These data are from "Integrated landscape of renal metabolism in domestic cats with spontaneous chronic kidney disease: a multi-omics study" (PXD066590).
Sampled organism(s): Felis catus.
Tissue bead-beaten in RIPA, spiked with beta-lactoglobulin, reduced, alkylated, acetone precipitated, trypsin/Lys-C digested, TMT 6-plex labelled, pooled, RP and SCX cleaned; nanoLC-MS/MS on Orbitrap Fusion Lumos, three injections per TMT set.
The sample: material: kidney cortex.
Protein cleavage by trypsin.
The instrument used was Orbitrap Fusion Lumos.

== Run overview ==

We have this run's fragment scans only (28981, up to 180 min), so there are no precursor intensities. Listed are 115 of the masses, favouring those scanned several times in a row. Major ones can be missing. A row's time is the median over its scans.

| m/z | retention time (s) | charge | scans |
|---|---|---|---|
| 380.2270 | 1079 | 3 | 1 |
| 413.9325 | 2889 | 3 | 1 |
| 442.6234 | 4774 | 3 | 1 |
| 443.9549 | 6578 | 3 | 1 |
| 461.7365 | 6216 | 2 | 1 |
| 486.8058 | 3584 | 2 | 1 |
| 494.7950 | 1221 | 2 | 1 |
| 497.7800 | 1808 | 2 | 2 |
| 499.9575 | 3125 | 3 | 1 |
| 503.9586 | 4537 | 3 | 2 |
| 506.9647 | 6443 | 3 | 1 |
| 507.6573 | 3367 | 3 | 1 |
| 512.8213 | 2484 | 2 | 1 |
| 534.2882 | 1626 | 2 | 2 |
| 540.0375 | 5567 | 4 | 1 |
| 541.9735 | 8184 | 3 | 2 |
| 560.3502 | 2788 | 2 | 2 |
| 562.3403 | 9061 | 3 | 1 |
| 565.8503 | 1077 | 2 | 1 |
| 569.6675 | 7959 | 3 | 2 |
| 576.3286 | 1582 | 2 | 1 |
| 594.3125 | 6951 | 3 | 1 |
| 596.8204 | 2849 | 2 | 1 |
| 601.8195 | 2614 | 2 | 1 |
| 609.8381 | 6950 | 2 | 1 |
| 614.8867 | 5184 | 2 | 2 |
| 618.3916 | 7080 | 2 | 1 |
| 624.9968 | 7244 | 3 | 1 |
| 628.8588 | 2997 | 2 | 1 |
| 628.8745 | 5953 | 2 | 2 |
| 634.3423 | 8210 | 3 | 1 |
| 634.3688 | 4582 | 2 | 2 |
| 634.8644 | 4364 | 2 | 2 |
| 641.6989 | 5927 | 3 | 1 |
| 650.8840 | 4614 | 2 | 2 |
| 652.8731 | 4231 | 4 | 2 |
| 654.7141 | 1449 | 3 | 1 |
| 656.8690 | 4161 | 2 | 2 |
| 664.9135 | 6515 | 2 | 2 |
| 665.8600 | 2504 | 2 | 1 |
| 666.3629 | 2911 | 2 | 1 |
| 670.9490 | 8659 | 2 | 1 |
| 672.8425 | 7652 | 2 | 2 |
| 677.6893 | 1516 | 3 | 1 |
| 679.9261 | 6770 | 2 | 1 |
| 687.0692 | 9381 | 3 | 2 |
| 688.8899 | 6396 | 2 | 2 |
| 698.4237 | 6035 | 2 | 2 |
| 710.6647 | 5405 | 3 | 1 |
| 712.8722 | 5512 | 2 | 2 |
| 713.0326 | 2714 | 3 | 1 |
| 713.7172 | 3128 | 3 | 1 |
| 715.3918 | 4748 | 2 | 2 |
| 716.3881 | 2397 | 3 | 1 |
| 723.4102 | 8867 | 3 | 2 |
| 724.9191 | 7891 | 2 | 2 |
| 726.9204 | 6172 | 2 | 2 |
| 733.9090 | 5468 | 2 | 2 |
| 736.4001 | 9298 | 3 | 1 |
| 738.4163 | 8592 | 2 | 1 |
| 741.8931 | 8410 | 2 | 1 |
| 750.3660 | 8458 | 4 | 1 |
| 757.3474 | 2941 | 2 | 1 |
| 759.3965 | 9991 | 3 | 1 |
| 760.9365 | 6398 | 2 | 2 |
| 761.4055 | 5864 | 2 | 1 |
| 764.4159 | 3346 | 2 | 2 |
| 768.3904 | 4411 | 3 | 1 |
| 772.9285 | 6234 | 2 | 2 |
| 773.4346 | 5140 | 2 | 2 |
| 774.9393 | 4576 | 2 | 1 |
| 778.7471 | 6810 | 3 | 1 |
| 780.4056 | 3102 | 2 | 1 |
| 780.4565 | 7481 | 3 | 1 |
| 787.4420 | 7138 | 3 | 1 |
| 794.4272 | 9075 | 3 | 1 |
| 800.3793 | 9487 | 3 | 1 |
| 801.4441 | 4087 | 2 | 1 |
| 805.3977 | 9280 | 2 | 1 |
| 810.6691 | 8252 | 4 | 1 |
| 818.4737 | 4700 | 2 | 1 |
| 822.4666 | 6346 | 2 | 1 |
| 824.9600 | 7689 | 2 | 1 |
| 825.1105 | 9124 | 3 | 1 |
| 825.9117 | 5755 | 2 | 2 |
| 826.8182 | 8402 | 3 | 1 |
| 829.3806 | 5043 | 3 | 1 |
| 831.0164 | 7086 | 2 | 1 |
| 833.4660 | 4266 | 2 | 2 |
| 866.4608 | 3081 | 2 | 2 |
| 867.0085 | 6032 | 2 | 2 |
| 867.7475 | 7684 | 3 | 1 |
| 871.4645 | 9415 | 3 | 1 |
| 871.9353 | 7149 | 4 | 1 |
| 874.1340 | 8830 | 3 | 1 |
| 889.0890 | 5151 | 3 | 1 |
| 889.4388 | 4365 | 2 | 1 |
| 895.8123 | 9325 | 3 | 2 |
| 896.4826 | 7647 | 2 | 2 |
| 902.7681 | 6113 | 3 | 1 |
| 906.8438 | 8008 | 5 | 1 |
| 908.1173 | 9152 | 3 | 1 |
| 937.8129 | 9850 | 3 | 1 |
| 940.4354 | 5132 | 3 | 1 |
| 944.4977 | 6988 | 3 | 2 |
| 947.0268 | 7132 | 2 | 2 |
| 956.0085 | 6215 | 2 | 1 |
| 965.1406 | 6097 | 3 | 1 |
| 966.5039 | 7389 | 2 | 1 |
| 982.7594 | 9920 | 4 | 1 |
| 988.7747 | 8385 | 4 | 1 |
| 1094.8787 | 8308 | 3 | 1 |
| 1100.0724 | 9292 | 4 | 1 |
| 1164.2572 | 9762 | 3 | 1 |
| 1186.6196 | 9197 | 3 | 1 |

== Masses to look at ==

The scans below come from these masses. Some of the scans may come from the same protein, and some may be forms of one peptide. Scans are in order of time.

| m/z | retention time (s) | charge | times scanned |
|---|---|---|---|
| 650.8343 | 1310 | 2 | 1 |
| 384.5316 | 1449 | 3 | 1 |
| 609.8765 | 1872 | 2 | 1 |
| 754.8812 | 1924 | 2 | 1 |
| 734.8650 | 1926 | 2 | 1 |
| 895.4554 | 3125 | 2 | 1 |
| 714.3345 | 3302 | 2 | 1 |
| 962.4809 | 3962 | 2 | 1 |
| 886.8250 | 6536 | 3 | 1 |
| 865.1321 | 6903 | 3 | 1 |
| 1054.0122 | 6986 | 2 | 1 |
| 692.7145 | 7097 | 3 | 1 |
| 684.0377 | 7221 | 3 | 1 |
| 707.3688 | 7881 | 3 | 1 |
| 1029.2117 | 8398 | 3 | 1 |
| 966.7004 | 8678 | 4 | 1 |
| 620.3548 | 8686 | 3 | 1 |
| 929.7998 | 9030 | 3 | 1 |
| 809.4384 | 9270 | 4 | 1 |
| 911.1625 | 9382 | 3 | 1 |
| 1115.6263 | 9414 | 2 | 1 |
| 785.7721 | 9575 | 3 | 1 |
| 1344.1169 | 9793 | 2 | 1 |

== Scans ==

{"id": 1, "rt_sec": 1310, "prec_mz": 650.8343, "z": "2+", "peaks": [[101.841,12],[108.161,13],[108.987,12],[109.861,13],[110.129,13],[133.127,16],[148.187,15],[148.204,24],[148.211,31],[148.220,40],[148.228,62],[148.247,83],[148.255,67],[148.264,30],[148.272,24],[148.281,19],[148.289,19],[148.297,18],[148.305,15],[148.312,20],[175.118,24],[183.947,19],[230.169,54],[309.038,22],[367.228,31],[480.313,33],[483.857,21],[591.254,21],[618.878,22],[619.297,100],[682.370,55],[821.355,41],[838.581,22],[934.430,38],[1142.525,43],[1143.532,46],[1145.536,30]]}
Shortlist: {"(+229.16)-HLSDGNIC(+57.02)R": "strong"}
Ions assigned: y1 (175.12), intact tag (230.17), b1 (367.23), b2 (480.31), y5 (619.30), b4 (682.37), y7 (821.36), y8 (934.43)

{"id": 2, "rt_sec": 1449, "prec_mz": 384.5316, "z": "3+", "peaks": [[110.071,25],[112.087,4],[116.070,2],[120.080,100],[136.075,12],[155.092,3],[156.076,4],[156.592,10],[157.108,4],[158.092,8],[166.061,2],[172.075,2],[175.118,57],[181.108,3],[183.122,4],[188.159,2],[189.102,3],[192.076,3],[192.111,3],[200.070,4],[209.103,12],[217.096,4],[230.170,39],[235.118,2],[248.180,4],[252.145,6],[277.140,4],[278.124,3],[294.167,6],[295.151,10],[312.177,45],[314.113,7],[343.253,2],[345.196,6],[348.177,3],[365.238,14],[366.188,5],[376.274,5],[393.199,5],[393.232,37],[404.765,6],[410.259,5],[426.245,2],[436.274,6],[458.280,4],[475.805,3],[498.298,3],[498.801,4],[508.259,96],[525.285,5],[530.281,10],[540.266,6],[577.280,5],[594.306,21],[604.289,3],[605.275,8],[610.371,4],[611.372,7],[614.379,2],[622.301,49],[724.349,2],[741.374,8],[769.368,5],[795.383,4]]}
Shortlist: {"(+229.16)-YDNFAHR": "very strong"}
Ions assigned: imm. H (110.07), imm. R-NH3 (112.09), imm. F (120.08), imm. Y (136.08), y2++ (156.59), y1-H2O (157.11), y1-NH3 (158.09), y1 (175.12), internal AH-CO (181.11), y3++ (192.11), internal AH (209.10), intact tag (230.17), y2-H2O (294.17), y2-NH3 (295.15), y2 (312.18), a1 (365.24), y3-NH3 (366.19), b1 (393.23), b2 (508.26), y4 (530.28), a3 (594.31), b3-H2O (604.29), b3-NH3 (605.28), b3 (622.30), a4 (741.37), b4 (769.37)

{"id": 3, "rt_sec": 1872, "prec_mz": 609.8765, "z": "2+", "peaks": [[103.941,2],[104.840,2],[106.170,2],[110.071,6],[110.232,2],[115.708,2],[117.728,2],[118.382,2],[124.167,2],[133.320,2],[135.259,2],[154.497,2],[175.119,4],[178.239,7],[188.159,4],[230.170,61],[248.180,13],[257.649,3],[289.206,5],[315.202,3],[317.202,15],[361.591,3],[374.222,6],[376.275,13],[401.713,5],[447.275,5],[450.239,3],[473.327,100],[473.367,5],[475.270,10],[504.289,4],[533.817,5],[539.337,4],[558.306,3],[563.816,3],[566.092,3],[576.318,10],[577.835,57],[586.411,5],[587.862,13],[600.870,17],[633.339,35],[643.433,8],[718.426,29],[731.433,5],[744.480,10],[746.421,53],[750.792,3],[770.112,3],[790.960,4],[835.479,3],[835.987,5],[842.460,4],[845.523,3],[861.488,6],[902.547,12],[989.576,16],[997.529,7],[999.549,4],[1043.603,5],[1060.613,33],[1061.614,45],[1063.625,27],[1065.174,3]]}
Shortlist: {"(+229.16)-SGTTGLPK(+229.16)": "very strong"}
Ions assigned: intact tag (230.17), a1 (289.21), b1 (317.20), b2 (374.22), y1 (376.28), a3 (447.28), y2 (473.33), b3 (475.27), b4-H2O (558.31), b4 (576.32), y3 (586.41), precursor-H2O++ (600.87), b5 (633.34), y4 (643.43), a6 (718.43), y5 (744.48), b6 (746.42), y6 (845.52), y7 (902.55)

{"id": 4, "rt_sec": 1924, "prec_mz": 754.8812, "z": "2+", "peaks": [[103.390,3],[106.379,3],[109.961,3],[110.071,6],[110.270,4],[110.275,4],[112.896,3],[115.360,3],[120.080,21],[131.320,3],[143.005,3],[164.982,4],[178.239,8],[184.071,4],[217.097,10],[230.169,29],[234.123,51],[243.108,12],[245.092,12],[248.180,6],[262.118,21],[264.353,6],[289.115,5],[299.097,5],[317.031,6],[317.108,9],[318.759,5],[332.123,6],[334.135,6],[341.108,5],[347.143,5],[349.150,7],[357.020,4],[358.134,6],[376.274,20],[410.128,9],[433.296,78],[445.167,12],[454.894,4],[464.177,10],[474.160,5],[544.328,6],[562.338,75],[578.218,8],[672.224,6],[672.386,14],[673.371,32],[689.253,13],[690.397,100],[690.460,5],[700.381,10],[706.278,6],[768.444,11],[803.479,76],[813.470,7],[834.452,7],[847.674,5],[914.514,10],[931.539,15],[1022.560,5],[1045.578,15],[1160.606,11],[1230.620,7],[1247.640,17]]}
Shortlist: {"NFSDNQLQEGK(+229.16)": "very strong"}
Ions assigned: imm. F (120.08), intact tag (230.17), a2 (234.12), internal NQ (243.11), b2-NH3 (245.09), b2 (262.12), internal SDN-H2O (299.10), internal SDN (317.11), b3-NH3 (332.12), b3 (349.15), internal DNQ (358.13), y1 (376.27), y2 (433.30), internal SDNQ (445.17), b4 (464.18), y3-H2O (544.33), y3 (562.34), b5 (578.22), y4-H2O (672.39), y4-NH3 (673.37), b6-NH3 (689.25), y4 (690.40), b6 (706.28), y5 (803.48), y6-NH3 (914.51), y6 (931.54), y7 (1045.58), y8 (1160.61), y9-NH3 (1230.62), y9 (1247.64)

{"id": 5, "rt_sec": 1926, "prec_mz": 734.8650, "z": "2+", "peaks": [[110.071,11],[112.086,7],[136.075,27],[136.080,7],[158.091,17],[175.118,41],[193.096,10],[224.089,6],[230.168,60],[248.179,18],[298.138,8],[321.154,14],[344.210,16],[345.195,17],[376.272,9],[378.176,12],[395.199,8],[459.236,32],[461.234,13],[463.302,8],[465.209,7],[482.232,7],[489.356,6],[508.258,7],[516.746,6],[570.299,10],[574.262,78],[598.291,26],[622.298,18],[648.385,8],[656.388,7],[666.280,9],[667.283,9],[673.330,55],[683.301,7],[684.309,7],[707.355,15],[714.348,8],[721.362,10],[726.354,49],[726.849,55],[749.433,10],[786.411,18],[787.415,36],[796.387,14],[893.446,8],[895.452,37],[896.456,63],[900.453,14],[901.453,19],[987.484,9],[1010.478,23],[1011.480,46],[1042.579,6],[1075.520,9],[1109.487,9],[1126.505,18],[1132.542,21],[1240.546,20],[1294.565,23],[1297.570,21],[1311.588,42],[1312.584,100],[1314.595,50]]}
Shortlist: {"(+229.16)-NDDVINSSGYR": "very strong"}
Ions assigned: imm. R-NH3 (112.09), imm. Y (136.08), y1-NH3 (158.09), y1 (175.12), intact tag (230.17), y2-NH3 (321.15), b1 (344.21), y3-NH3 (378.18), y3 (395.20), b2 (459.24), y4-NH3 (465.21), y4 (482.23), b3 (574.26), y6-NH3 (666.28), b4 (673.33), y6 (683.30), b5 (786.41), y7 (796.39), y8 (895.45), b6 (900.45), b7 (987.48), y9 (1010.48)
Another precursor seems to contribute: (+229.16)-DYNVTANSK(+229.16) (2+), giving y1 (376.27), y2 (463.30), b2 (508.26), b3 (622.30), y4 (648.39), b4 (721.36), y5 (749.43), b6 (893.45)

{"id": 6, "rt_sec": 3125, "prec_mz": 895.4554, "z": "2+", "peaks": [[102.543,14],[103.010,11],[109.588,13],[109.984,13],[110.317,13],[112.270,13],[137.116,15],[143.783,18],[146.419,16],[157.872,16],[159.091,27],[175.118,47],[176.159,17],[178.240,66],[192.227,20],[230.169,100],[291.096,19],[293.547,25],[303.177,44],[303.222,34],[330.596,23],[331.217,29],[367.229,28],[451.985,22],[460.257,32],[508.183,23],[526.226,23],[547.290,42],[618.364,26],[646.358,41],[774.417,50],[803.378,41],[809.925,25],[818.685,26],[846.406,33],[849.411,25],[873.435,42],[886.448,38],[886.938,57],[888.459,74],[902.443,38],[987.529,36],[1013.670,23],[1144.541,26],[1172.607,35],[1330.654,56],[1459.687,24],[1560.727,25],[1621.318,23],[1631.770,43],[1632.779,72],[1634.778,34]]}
Shortlist: {"(+229.16)-TESVQNVGQWEQR": "very strong"}
Ions assigned: imm. W (159.09), y1 (175.12), intact tag (230.17), y2 (303.18), a1 (303.22), b1 (331.22), b2 (460.26), b3 (547.29), a4 (618.36), b4 (646.36), b5 (774.42), y6 (803.38), precursor-H2O++ (886.45), precursor-NH3++ (886.94), b6 (888.46), y7 (902.44), b7 (987.53), y9 (1144.54), b9 (1172.61), y11 (1330.65), y12 (1459.69)

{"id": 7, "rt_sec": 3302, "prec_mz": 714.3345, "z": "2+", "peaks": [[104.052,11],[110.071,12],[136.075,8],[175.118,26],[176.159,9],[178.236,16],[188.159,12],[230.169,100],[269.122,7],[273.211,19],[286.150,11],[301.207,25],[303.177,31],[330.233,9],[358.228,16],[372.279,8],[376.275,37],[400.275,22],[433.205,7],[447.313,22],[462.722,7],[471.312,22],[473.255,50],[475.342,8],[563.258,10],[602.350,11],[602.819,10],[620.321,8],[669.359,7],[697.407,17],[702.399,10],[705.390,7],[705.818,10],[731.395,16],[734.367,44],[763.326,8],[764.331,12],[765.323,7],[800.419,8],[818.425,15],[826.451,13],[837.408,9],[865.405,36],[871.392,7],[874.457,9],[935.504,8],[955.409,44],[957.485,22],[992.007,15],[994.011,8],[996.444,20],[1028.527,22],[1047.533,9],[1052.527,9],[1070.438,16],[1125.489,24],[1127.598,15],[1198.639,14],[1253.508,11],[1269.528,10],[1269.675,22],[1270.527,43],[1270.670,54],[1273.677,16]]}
Shortlist: {"(+229.16)-QDFNMMEQR": "very strong"}
Ions assigned: imm. M (104.05), y1 (175.12), intact tag (230.17), y2-NH3 (286.15), y2 (303.18), a1 (330.23), b1 (358.23), b2 (473.26), y4 (563.26), b3 (620.32), precursor-NH3++ (705.82), b4 (734.37), a5 (837.41), b5 (865.41), y7 (955.41), b6 (996.44), y8 (1070.44), b7 (1125.49)

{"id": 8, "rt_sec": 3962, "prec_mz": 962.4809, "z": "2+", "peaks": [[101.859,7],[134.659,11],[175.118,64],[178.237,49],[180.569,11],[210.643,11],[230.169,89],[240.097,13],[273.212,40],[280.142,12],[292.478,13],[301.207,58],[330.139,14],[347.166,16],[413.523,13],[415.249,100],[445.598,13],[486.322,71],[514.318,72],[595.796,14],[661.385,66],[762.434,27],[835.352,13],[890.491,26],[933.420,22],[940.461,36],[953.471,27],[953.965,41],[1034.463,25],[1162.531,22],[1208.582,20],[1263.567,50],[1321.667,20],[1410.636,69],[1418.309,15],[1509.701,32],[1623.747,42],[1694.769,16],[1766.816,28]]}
Shortlist: {"(+229.16)-ANVFTQTC(+57.02)GLQQGDR": "very strong"}
Ions assigned: y1 (175.12), intact tag (230.17), a1 (273.21), b1 (301.21), y3-NH3 (330.14), y3 (347.17), b2 (415.25), a3 (486.32), b3 (514.32), b4 (661.39), b5 (762.43), b6 (890.49), y8 (933.42), precursor-H2O++ (953.47), precursor-NH3++ (953.97), y9 (1034.46), y10 (1162.53), b9 (1208.58), y11 (1263.57), b10 (1321.67), y12 (1410.64), y13 (1509.70), y14 (1623.75)

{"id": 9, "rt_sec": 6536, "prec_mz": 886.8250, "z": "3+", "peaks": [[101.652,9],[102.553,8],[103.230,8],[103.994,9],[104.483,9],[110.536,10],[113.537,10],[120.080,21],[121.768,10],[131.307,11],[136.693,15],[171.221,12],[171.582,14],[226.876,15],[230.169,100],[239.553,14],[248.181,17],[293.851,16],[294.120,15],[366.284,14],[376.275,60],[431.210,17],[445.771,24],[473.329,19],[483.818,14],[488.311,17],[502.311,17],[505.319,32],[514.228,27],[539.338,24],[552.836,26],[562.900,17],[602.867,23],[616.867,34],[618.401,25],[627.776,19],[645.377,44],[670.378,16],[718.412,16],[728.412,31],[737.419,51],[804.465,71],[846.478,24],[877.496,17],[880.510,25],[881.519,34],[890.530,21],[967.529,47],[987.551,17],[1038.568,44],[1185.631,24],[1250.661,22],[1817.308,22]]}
Shortlist: {"(+229.16)-K(+229.16)DTSITQGPSFAYGELEK(+229.16)": "very strong"}
Ions assigned: imm. F (120.08), intact tag (230.17), y1 (376.28), b4++ (445.77), b5++ (502.31), y2 (505.32), b6++ (552.84), b7++ (616.87), y3 (618.40), b8++ (645.38), b10-H2O++ (728.41), b10++ (737.42), y5 (804.47), b12++ (846.48), b4 (890.53), y6 (967.53), y7 (1038.57), y8 (1185.63)

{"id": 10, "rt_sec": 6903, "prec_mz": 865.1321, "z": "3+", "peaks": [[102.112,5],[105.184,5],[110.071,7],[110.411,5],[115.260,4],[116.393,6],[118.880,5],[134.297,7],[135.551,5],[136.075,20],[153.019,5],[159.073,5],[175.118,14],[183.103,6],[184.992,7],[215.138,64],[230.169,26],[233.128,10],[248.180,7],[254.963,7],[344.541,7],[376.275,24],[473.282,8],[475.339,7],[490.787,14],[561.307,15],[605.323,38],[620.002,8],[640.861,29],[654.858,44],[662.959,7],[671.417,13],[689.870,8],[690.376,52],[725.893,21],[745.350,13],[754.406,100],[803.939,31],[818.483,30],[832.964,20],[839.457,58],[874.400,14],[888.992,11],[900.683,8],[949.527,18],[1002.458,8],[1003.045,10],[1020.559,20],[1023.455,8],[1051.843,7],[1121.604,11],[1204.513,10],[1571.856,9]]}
Shortlist: unidentified

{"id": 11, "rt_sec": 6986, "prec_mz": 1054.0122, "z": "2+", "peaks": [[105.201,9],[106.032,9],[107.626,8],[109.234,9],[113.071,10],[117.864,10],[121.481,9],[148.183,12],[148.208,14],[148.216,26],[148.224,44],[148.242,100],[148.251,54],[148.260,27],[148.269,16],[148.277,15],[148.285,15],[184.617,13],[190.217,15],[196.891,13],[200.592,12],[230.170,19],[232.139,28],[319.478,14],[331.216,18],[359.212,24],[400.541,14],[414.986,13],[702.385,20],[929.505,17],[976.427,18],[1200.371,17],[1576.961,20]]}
Shortlist: {"(+229.16)-EITENLMATGDLDQDGR": "strong"}
Ions assigned: intact tag (230.17), y2 (232.14), a1 (331.22), b1 (359.21), b4 (702.39), b6 (929.51), y9 (976.43)

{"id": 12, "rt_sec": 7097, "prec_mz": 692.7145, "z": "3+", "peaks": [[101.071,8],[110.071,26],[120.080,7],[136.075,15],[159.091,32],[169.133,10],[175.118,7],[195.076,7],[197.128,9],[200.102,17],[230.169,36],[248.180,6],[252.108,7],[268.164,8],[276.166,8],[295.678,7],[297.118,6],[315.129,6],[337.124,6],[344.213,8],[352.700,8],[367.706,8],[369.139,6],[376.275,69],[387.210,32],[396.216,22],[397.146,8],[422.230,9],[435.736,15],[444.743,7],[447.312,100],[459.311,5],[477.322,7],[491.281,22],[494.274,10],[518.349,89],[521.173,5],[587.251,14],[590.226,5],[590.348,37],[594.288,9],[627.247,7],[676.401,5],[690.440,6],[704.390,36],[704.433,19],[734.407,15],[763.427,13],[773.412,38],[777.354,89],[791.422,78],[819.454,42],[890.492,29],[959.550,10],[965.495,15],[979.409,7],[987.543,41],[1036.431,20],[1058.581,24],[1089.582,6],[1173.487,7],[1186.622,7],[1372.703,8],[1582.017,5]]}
Shortlist: {"(+229.16)-NFVNSPVAQADWAAK(+229.16)": "very strong"}
Ions assigned: imm. Q (101.07), imm. F (120.08), imm. W (159.09), internal PV-CO (169.13), internal PV (197.13), internal AQ (200.10), intact tag (230.17), internal PVA (268.16), internal QAD (315.13), b1 (344.21), y1 (376.28), y2 (447.31), b2 (491.28), y3 (518.35), b3 (590.35), a4 (676.40), b4 (704.39), y4 (704.43), a5 (763.43), b5-H2O (773.41), b5 (791.42), y5 (819.45), y6 (890.49), a7 (959.55), b7 (987.54), b8 (1058.58), y8 (1089.58), b11 (1372.70)

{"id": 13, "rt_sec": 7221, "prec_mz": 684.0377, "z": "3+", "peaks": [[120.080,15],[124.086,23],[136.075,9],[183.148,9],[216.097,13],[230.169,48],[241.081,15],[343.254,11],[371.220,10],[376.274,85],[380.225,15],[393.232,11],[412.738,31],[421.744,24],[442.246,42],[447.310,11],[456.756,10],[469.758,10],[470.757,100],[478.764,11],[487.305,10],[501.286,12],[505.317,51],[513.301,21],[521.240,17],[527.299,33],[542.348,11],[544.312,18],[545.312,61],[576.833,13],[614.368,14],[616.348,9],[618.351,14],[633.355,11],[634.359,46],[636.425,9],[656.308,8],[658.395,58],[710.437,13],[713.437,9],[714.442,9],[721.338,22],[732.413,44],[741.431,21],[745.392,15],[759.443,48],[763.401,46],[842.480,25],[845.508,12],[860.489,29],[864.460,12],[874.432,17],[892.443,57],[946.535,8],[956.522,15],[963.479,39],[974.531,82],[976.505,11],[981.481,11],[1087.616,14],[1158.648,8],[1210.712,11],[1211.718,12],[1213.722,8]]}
Shortlist: {"(+229.16)-ISDLTTNLAEEEEK(+229.16)": "very strong"}
Ions assigned: internal TN (216.10), intact tag (230.17), b1 (343.25), y1 (376.27), y2-H2O (487.31), y2 (505.32), b3-H2O (527.30), b3 (545.31), y3-H2O (616.35), y3 (634.36), b4 (658.40), b5-H2O (741.43), y4-H2O (745.39), b5 (759.44), y4 (763.40), b6-H2O (842.48), b6 (860.49), y5-H2O (874.43), y5 (892.44), a7 (946.54), b7-H2O (956.52), y6 (963.48), b7 (974.53), b8 (1087.62), b9 (1158.65)

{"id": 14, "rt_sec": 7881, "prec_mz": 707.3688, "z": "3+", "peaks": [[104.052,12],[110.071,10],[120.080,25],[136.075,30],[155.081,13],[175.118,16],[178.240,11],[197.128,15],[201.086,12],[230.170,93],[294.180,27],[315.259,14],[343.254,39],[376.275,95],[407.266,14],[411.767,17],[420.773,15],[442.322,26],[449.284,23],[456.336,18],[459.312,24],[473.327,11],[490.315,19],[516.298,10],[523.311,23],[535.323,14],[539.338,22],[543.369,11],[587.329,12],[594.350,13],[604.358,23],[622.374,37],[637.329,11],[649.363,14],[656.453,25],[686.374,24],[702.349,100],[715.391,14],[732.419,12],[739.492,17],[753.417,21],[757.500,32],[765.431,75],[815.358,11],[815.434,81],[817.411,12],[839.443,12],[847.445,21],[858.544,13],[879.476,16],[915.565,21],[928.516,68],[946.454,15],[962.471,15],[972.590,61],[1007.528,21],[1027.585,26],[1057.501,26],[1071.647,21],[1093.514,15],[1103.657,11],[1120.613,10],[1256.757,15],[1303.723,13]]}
Shortlist: {"(+229.16)-LEDDILVMDDQNNK(+229.16)": "very strong"}
Ions assigned: imm. M (104.05), intact tag (230.17), a1 (315.26), b1 (343.25), y1 (376.28), y2 (490.32), y3 (604.36), b4 (702.35), y4-NH3 (715.39), y4 (732.42), b5 (815.43), y5 (847.45), b6 (928.52), y6 (962.47), b7 (1027.59), y7 (1093.51)

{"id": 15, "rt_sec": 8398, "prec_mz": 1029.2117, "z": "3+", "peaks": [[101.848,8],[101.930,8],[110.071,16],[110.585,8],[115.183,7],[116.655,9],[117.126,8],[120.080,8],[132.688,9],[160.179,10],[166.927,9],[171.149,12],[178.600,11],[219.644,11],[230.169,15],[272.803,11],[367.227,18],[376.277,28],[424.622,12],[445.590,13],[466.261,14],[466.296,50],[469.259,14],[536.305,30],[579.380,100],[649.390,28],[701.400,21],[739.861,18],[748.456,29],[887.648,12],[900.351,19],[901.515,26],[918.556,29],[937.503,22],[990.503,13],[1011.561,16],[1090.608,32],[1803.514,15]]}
Shortlist: {"(+229.16)-HVIPM(+15.99)NPNTNDLFSAVGDGIVLC(+57.02)K(+229.16)": "strong"}
Ions assigned: imm. H (110.07), imm. F (120.08), intact tag (230.17), b1 (367.23), y1 (376.28), b2 (466.30), b6++ (469.26), y2 (536.31), b3 (579.38), y3 (649.39), b11++ (739.86), y4 (748.46), y6 (918.56), b6 (937.50), y8 (1090.61)

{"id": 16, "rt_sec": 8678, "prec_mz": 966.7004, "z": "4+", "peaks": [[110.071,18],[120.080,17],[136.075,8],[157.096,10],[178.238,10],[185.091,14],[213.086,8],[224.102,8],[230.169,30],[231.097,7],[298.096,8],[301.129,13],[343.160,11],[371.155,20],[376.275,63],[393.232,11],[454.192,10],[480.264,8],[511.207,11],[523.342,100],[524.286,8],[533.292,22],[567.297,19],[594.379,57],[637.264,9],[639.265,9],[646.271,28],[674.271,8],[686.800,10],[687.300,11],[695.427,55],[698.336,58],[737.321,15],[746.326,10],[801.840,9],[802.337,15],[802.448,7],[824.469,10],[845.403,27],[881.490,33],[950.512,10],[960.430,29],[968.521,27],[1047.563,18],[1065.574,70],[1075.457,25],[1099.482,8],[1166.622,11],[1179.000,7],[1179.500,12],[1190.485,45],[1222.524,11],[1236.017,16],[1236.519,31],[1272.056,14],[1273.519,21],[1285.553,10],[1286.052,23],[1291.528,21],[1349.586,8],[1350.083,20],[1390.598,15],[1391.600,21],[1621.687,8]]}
Shortlist: {"(+229.16)-YSSMFDDDTVTEYIYHC(+57.02)NVQTPSGETAFK(+229.16)": "very strong"}
Ions assigned: imm. H (110.07), imm. F (120.08), imm. Y (136.08), internal PS-CO (157.10), internal PS (185.09), internal TE-H2O (213.09), intact tag (230.17), internal TE (231.10), internal HC(+57.02) (298.10), internal YH (301.13), internal TPSG (343.16), internal PSGE (371.16), y1 (376.28), b1 (393.23), b2 (480.26), internal HC(+57.02)NV (511.21), y2 (523.34), y8-H2O++ (524.29), y8++ (533.29), b3 (567.30), y3 (594.38), y4 (695.43), b4 (698.34), y5 (824.47), b5 (845.40), y6 (881.49), y7-H2O (950.51), b6 (960.43), y7 (968.52), y8-H2O (1047.56), y8 (1065.57), b7 (1075.46), y9 (1166.62), b17++ (1179.00), b17++ iso1 (1179.50), b8 (1190.49), b18++ (1236.02), b18++ iso1 (1236.52), b9-H2O (1273.52), b19++ (1285.55), b19++ iso1 (1286.05), b9 (1291.53), b20++ (1349.59), b20++ iso1 (1350.08), b10 (1390.60), b21-NH3++ (1391.60)

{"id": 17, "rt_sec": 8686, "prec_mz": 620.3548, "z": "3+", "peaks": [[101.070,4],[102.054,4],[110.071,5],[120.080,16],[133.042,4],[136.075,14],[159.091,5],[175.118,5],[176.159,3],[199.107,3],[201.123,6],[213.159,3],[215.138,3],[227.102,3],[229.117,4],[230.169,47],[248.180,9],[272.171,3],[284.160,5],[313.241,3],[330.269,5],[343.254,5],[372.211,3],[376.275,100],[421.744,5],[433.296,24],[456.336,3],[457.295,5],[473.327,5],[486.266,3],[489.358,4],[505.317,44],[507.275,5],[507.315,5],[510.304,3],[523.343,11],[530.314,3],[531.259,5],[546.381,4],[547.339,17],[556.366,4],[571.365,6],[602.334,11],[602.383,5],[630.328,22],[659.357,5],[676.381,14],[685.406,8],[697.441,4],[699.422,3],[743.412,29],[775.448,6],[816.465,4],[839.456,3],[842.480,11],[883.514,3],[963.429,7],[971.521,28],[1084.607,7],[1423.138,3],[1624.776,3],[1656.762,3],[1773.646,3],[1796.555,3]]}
Shortlist: {"(+229.16)-GDEVIVELVENGK(+229.16)": "very strong"}
Ions assigned: imm. E (102.05), internal EV-CO (201.12), internal VI (213.16), internal EV (229.12), intact tag (230.17), y1 (376.28), y2 (433.30), y3-NH3 (530.31), b3 (531.26), y3 (547.34), a4 (602.33), b4 (630.33), y4-NH3 (659.36), y4 (676.38), b5 (743.41), y5 (775.45), b6 (842.48), b7 (971.52), b8 (1084.61)

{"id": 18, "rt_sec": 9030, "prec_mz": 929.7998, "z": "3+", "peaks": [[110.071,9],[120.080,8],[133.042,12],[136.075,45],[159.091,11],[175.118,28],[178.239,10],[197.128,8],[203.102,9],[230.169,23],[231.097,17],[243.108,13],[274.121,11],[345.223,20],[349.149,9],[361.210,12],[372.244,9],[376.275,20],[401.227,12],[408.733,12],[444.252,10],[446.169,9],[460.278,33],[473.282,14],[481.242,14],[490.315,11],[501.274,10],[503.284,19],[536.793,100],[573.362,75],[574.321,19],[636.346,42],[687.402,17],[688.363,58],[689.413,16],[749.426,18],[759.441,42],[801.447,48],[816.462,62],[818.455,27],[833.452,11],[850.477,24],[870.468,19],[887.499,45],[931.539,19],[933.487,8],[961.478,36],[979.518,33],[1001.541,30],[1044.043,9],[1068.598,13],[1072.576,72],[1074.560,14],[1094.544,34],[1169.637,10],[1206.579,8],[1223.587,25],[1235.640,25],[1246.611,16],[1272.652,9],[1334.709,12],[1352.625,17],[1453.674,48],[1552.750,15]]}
Shortlist: {"(+229.16)-MVIWGANAYVTEEDETIYQGIR": "very strong"}
Ions assigned: imm. Y (136.08), imm. W (159.09), y1 (175.12), internal TE-CO (203.10), intact tag (230.17), internal TE (231.10), internal GAN (243.11), y3 (345.22), internal NAY (349.15), b1 (361.21), b2 (460.28), y4 (473.28), b3 (573.36), y5 (636.35), y6 (749.43), b4 (759.44), b5 (816.46), y7-NH3 (833.45), y7 (850.48), b6 (887.50), y8 (979.52), b7 (1001.54), b8 (1072.58), y9 (1094.54), y10 (1223.59), b9 (1235.64), b10 (1334.71), y11 (1352.63), y12 (1453.67), y13 (1552.75)

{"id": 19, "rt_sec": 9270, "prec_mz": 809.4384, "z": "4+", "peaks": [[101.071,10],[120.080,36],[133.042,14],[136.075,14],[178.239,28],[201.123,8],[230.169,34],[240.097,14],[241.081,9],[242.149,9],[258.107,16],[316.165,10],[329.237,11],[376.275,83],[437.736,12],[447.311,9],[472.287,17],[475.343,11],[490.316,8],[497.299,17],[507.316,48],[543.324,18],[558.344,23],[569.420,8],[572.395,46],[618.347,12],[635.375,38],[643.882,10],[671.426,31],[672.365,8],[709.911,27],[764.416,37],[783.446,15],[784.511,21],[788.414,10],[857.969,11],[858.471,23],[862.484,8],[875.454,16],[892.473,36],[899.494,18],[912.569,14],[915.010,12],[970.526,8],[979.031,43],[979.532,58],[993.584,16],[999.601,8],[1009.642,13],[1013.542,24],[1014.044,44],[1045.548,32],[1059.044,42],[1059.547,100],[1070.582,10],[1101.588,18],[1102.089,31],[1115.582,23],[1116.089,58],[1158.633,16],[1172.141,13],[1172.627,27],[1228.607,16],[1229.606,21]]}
Shortlist: {"(+229.16)-VTQILQSPAFREDLEC(+57.02)LIQEQMK(+229.16)": "very strong"}
Ions assigned: imm. Q (101.07), imm. F (120.08), imm. C(cam) (133.04), intact tag (230.17), internal PAF (316.17), b1 (329.24), y1 (376.28), y5-H2O++ (437.74), y2 (507.32), b3 (558.34), y3-NH3 (618.35), y3 (635.38), b4 (671.43), y4 (764.42), b5 (784.51), b13++ (857.97), y5-NH3 (875.45), y5 (892.47), b6 (912.57), b15-NH3++ (970.53), b15++ (979.03), b15++ iso1 (979.53), b7 (999.60), b16++ (1059.04), b16++ iso1 (1059.55), b17++ (1115.58), b17++ iso1 (1116.09)

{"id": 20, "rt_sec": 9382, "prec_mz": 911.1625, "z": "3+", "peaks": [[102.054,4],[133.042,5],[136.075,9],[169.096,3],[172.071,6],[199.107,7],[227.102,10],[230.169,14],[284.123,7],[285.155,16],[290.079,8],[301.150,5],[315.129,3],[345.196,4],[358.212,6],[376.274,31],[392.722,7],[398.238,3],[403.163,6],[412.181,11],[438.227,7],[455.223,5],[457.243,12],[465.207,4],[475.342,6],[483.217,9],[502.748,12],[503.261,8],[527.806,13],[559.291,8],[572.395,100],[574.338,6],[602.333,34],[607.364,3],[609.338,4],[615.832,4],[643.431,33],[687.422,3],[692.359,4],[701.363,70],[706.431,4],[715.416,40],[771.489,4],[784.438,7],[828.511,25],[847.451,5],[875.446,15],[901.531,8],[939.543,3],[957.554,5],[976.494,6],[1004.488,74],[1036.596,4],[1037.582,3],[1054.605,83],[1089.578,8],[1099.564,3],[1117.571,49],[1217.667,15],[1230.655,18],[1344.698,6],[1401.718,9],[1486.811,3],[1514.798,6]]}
Shortlist: {"(+229.16)-DGTVLC(+57.02)ELINGLYPEGQAPVK(+229.16)": "very strong"}
Ions assigned: imm. E (102.05), imm. C(cam) (133.04), imm. Y (136.08), internal AP (169.10), internal NG (172.07), internal PE-CO (199.11), internal PE (227.10), intact tag (230.17), internal PEG (284.12), internal ING (285.16), internal C(+57.02)E (290.08), internal EGQ (315.13), b1 (345.20), y1 (376.27), internal LING (398.24), internal LC(+57.02)E (403.16), internal PEGQ (412.18), y2 (475.34), internal PEGQA (483.22), b3 (503.26), y8++ (527.81), y3 (572.40), a4 (574.34), b4 (602.33), y9++ (609.34), y4 (643.43), a5 (687.42), b5 (715.42), y5 (771.49), y6 (828.51), a6 (847.45), b6 (875.45), y7-H2O (939.54), y7 (957.55), a7 (976.49), b7 (1004.49), y8-H2O (1036.60), y8-NH3 (1037.58), y8 (1054.61), a8 (1089.58), b8-H2O (1099.56), b8 (1117.57), y9 (1217.67), b9 (1230.66), b10 (1344.70), b11 (1401.72), a12 (1486.81), b12 (1514.80)

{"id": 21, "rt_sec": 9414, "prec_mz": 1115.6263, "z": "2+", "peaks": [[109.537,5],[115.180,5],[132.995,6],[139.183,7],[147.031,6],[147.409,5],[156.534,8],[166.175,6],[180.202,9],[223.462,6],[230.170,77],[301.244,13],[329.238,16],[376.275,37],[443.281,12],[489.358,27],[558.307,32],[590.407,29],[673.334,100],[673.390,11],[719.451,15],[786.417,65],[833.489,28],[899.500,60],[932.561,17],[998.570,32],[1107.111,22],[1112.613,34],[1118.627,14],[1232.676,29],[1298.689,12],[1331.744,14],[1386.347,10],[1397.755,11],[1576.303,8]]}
Shortlist: {"(+229.16)-VNDDIIVNWVNETLK(+229.16)": "very strong"}
Ions assigned: intact tag (230.17), a1 (301.24), b1 (329.24), y1 (376.28), b2 (443.28), y2 (489.36), b3 (558.31), y3 (590.41), b4 (673.33), y4 (719.45), b5 (786.42), y5 (833.49), b6 (899.50), y6 (932.56), b7 (998.57), precursor-NH3++ (1107.11), b8 (1112.61), y7 (1118.63), y8 (1232.68), b9 (1298.69), y9 (1331.74), b10 (1397.76)

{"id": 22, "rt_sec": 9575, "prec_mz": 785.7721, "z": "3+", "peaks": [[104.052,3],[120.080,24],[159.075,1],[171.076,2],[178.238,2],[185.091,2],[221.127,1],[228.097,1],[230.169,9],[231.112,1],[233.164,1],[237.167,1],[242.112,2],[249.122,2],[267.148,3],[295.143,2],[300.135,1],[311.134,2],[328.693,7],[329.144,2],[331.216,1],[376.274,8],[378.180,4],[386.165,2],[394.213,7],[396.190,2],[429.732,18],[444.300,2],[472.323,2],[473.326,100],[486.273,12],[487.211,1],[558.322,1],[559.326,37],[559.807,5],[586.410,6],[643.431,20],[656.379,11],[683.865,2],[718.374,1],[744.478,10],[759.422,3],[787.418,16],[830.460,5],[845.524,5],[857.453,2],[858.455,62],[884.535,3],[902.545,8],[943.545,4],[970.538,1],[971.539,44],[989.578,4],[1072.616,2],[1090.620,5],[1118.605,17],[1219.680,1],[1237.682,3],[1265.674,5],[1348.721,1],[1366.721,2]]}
Relative to scan 3, the neutral mass is about 1136.56 Da heavier. The peaks in common include scan 3's y1, y2, y3, y4, y5, y6 and y7.
Shortlist: {"(+229.16)-TLDPMAIFFTSGTTGLPK(+229.16)": "very strong"}
Ions assigned: imm. M (104.05), imm. F (120.08), internal GT (159.08), internal FT-CO (221.13), intact tag (230.17), internal FT-H2O (231.11), y2++ (237.17), internal FT (249.12), internal FF-CO (267.15), internal FF (295.14), internal PMA (300.14), b1 (331.22), y1 (376.27), internal FFT-H2O (378.18), internal FFT (396.19), b2 (444.30), y2 (473.33), b3 (559.33), y3 (586.41), y4 (643.43), b4 (656.38), y5 (744.48), a5 (759.42), b5 (787.42), a6 (830.46), y6 (845.52), b6 (858.46), y7-H2O (884.54), y7 (902.55), a7 (943.55), b7 (971.54), y8 (989.58), y9-H2O (1072.62), y9 (1090.62), b8 (1118.61), y10-H2O (1219.68), y10 (1237.68), b9 (1265.67), b10-H2O (1348.72), b10 (1366.72)

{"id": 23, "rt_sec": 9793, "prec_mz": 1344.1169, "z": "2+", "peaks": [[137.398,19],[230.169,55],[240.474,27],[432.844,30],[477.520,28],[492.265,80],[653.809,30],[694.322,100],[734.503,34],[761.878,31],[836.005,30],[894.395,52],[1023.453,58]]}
Shortlist: {"(+229.16)-FDSDAEEVENQFVESIEEWR": "weak"}
Ions assigned: intact tag (230.17), b2 (492.27), b4 (694.32), b6 (894.40), b7 (1023.45)

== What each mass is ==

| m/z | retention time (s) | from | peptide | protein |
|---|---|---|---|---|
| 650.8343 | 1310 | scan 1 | (+229.16)-HLSDGNIC(+57.02)R | BPHL |
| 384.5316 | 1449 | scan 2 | (+229.16)-YDNFAHR | NIPSNAP3B |
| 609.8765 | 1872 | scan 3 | (+229.16)-SGTTGLPK(+229.16) | ACSM1 |
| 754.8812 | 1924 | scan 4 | NFSDNQLQEGK(+229.16) | TAGLN2 |
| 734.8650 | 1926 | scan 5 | (+229.16)-NDDVINSSGYR | ACSM1 |
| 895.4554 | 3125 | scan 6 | (+229.16)-TESVQNVGQWEQR | HSD11B2 |
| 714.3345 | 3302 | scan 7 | (+229.16)-QDFNMMEQR | ADD3 |
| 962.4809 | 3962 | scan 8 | (+229.16)-ANVFTQTC(+57.02)GLQQGDR | ACSM1 |
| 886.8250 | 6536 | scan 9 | (+229.16)-K(+229.16)DTSITQGPSFAYGELEK(+229.16) | MYH11 |
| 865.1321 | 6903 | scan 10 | unassigned | - |
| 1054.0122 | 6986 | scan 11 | (+229.16)-EITENLMATGDLDQDGR | LCP1 |
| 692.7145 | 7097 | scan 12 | (+229.16)-NFVNSPVAQADWAAK(+229.16) | MYH11 |
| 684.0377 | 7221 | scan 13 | (+229.16)-ISDLTTNLAEEEEK(+229.16) | MYH11 |
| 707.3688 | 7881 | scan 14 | (+229.16)-LEDDILVMDDQNNK(+229.16) | MYH11 |
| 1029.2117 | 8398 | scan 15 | (+229.16)-HVIPM(+15.99)NPNTNDLFSAVGDGIVLC(+57.02)K(+229.16) | LCP1 |
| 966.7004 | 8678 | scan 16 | (+229.16)-YSSMFDDDTVTEYIYHC(+57.02)NVQTPSGETAFK(+229.16) | ABHD5 |
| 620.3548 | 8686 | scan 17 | (+229.16)-GDEVIVELVENGK(+229.16) | MYH11 |
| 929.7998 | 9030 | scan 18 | (+229.16)-MVIWGANAYVTEEDETIYQGIR | BPHL |
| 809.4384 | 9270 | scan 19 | (+229.16)-VTQILQSPAFREDLEC(+57.02)LIQEQMK(+229.16) | ADD3 |
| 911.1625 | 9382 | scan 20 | (+229.16)-DGTVLC(+57.02)ELINGLYPEGQAPVK(+229.16) | TAGLN2 |
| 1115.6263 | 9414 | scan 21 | (+229.16)-VNDDIIVNWVNETLK(+229.16) | LCP1 |
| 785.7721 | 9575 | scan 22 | (+229.16)-TLDPMAIFFTSGTTGLPK(+229.16) | ACSM1 |
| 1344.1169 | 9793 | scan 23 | (+229.16)-FDSDAEEVENQFVESIEEWR (uncertain) | ABHD5, if the peptide is right |

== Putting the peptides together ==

- Scans 1 and 18: 2 peptides of AB hydrolase-1 domain-containing protein (BPHL, A0ABI7ZMW6). These scans cover residues 159-180 and 218-226 of its 291 residues.
- Scans 3, 5, 8 and 22: 4 peptides of medium-chain acyl-CoA ligase (ACSM1, A0ABI7Z394). These scans cover residues 99-113, 217-234 and 468-478 of its 577 residues.
- Scans 4 and 20: 2 peptides of Transgelin (TAGLN2, A0ABI7XMM5). These scans cover residues 126-146 and 229-239 of its 267 residues.
- Scans 7 and 19: 2 peptides of Class II aldolase/adducin N-terminal domain-containing protein (ADD3, A0ABI7W459). These scans cover residues 47-55 and 58-80 of its 706 residues.
- Scans 9, 12, 13, 14 and 17: 5 peptides of Myosin heavy chain 11 (MYH11, A0ABI7XLU1). These scans cover residues 19-33, 55-67, 206-223, 990-1003 and 1015-1028 of its 1979 residues.
- Scans 11, 15 and 21: 3 peptides of Lymphocyte cytosolic protein 1 (LCP1, A0ABI7ZKA3). These scans cover residues 176-192, 266-289 and 640-654 of its 751 residues.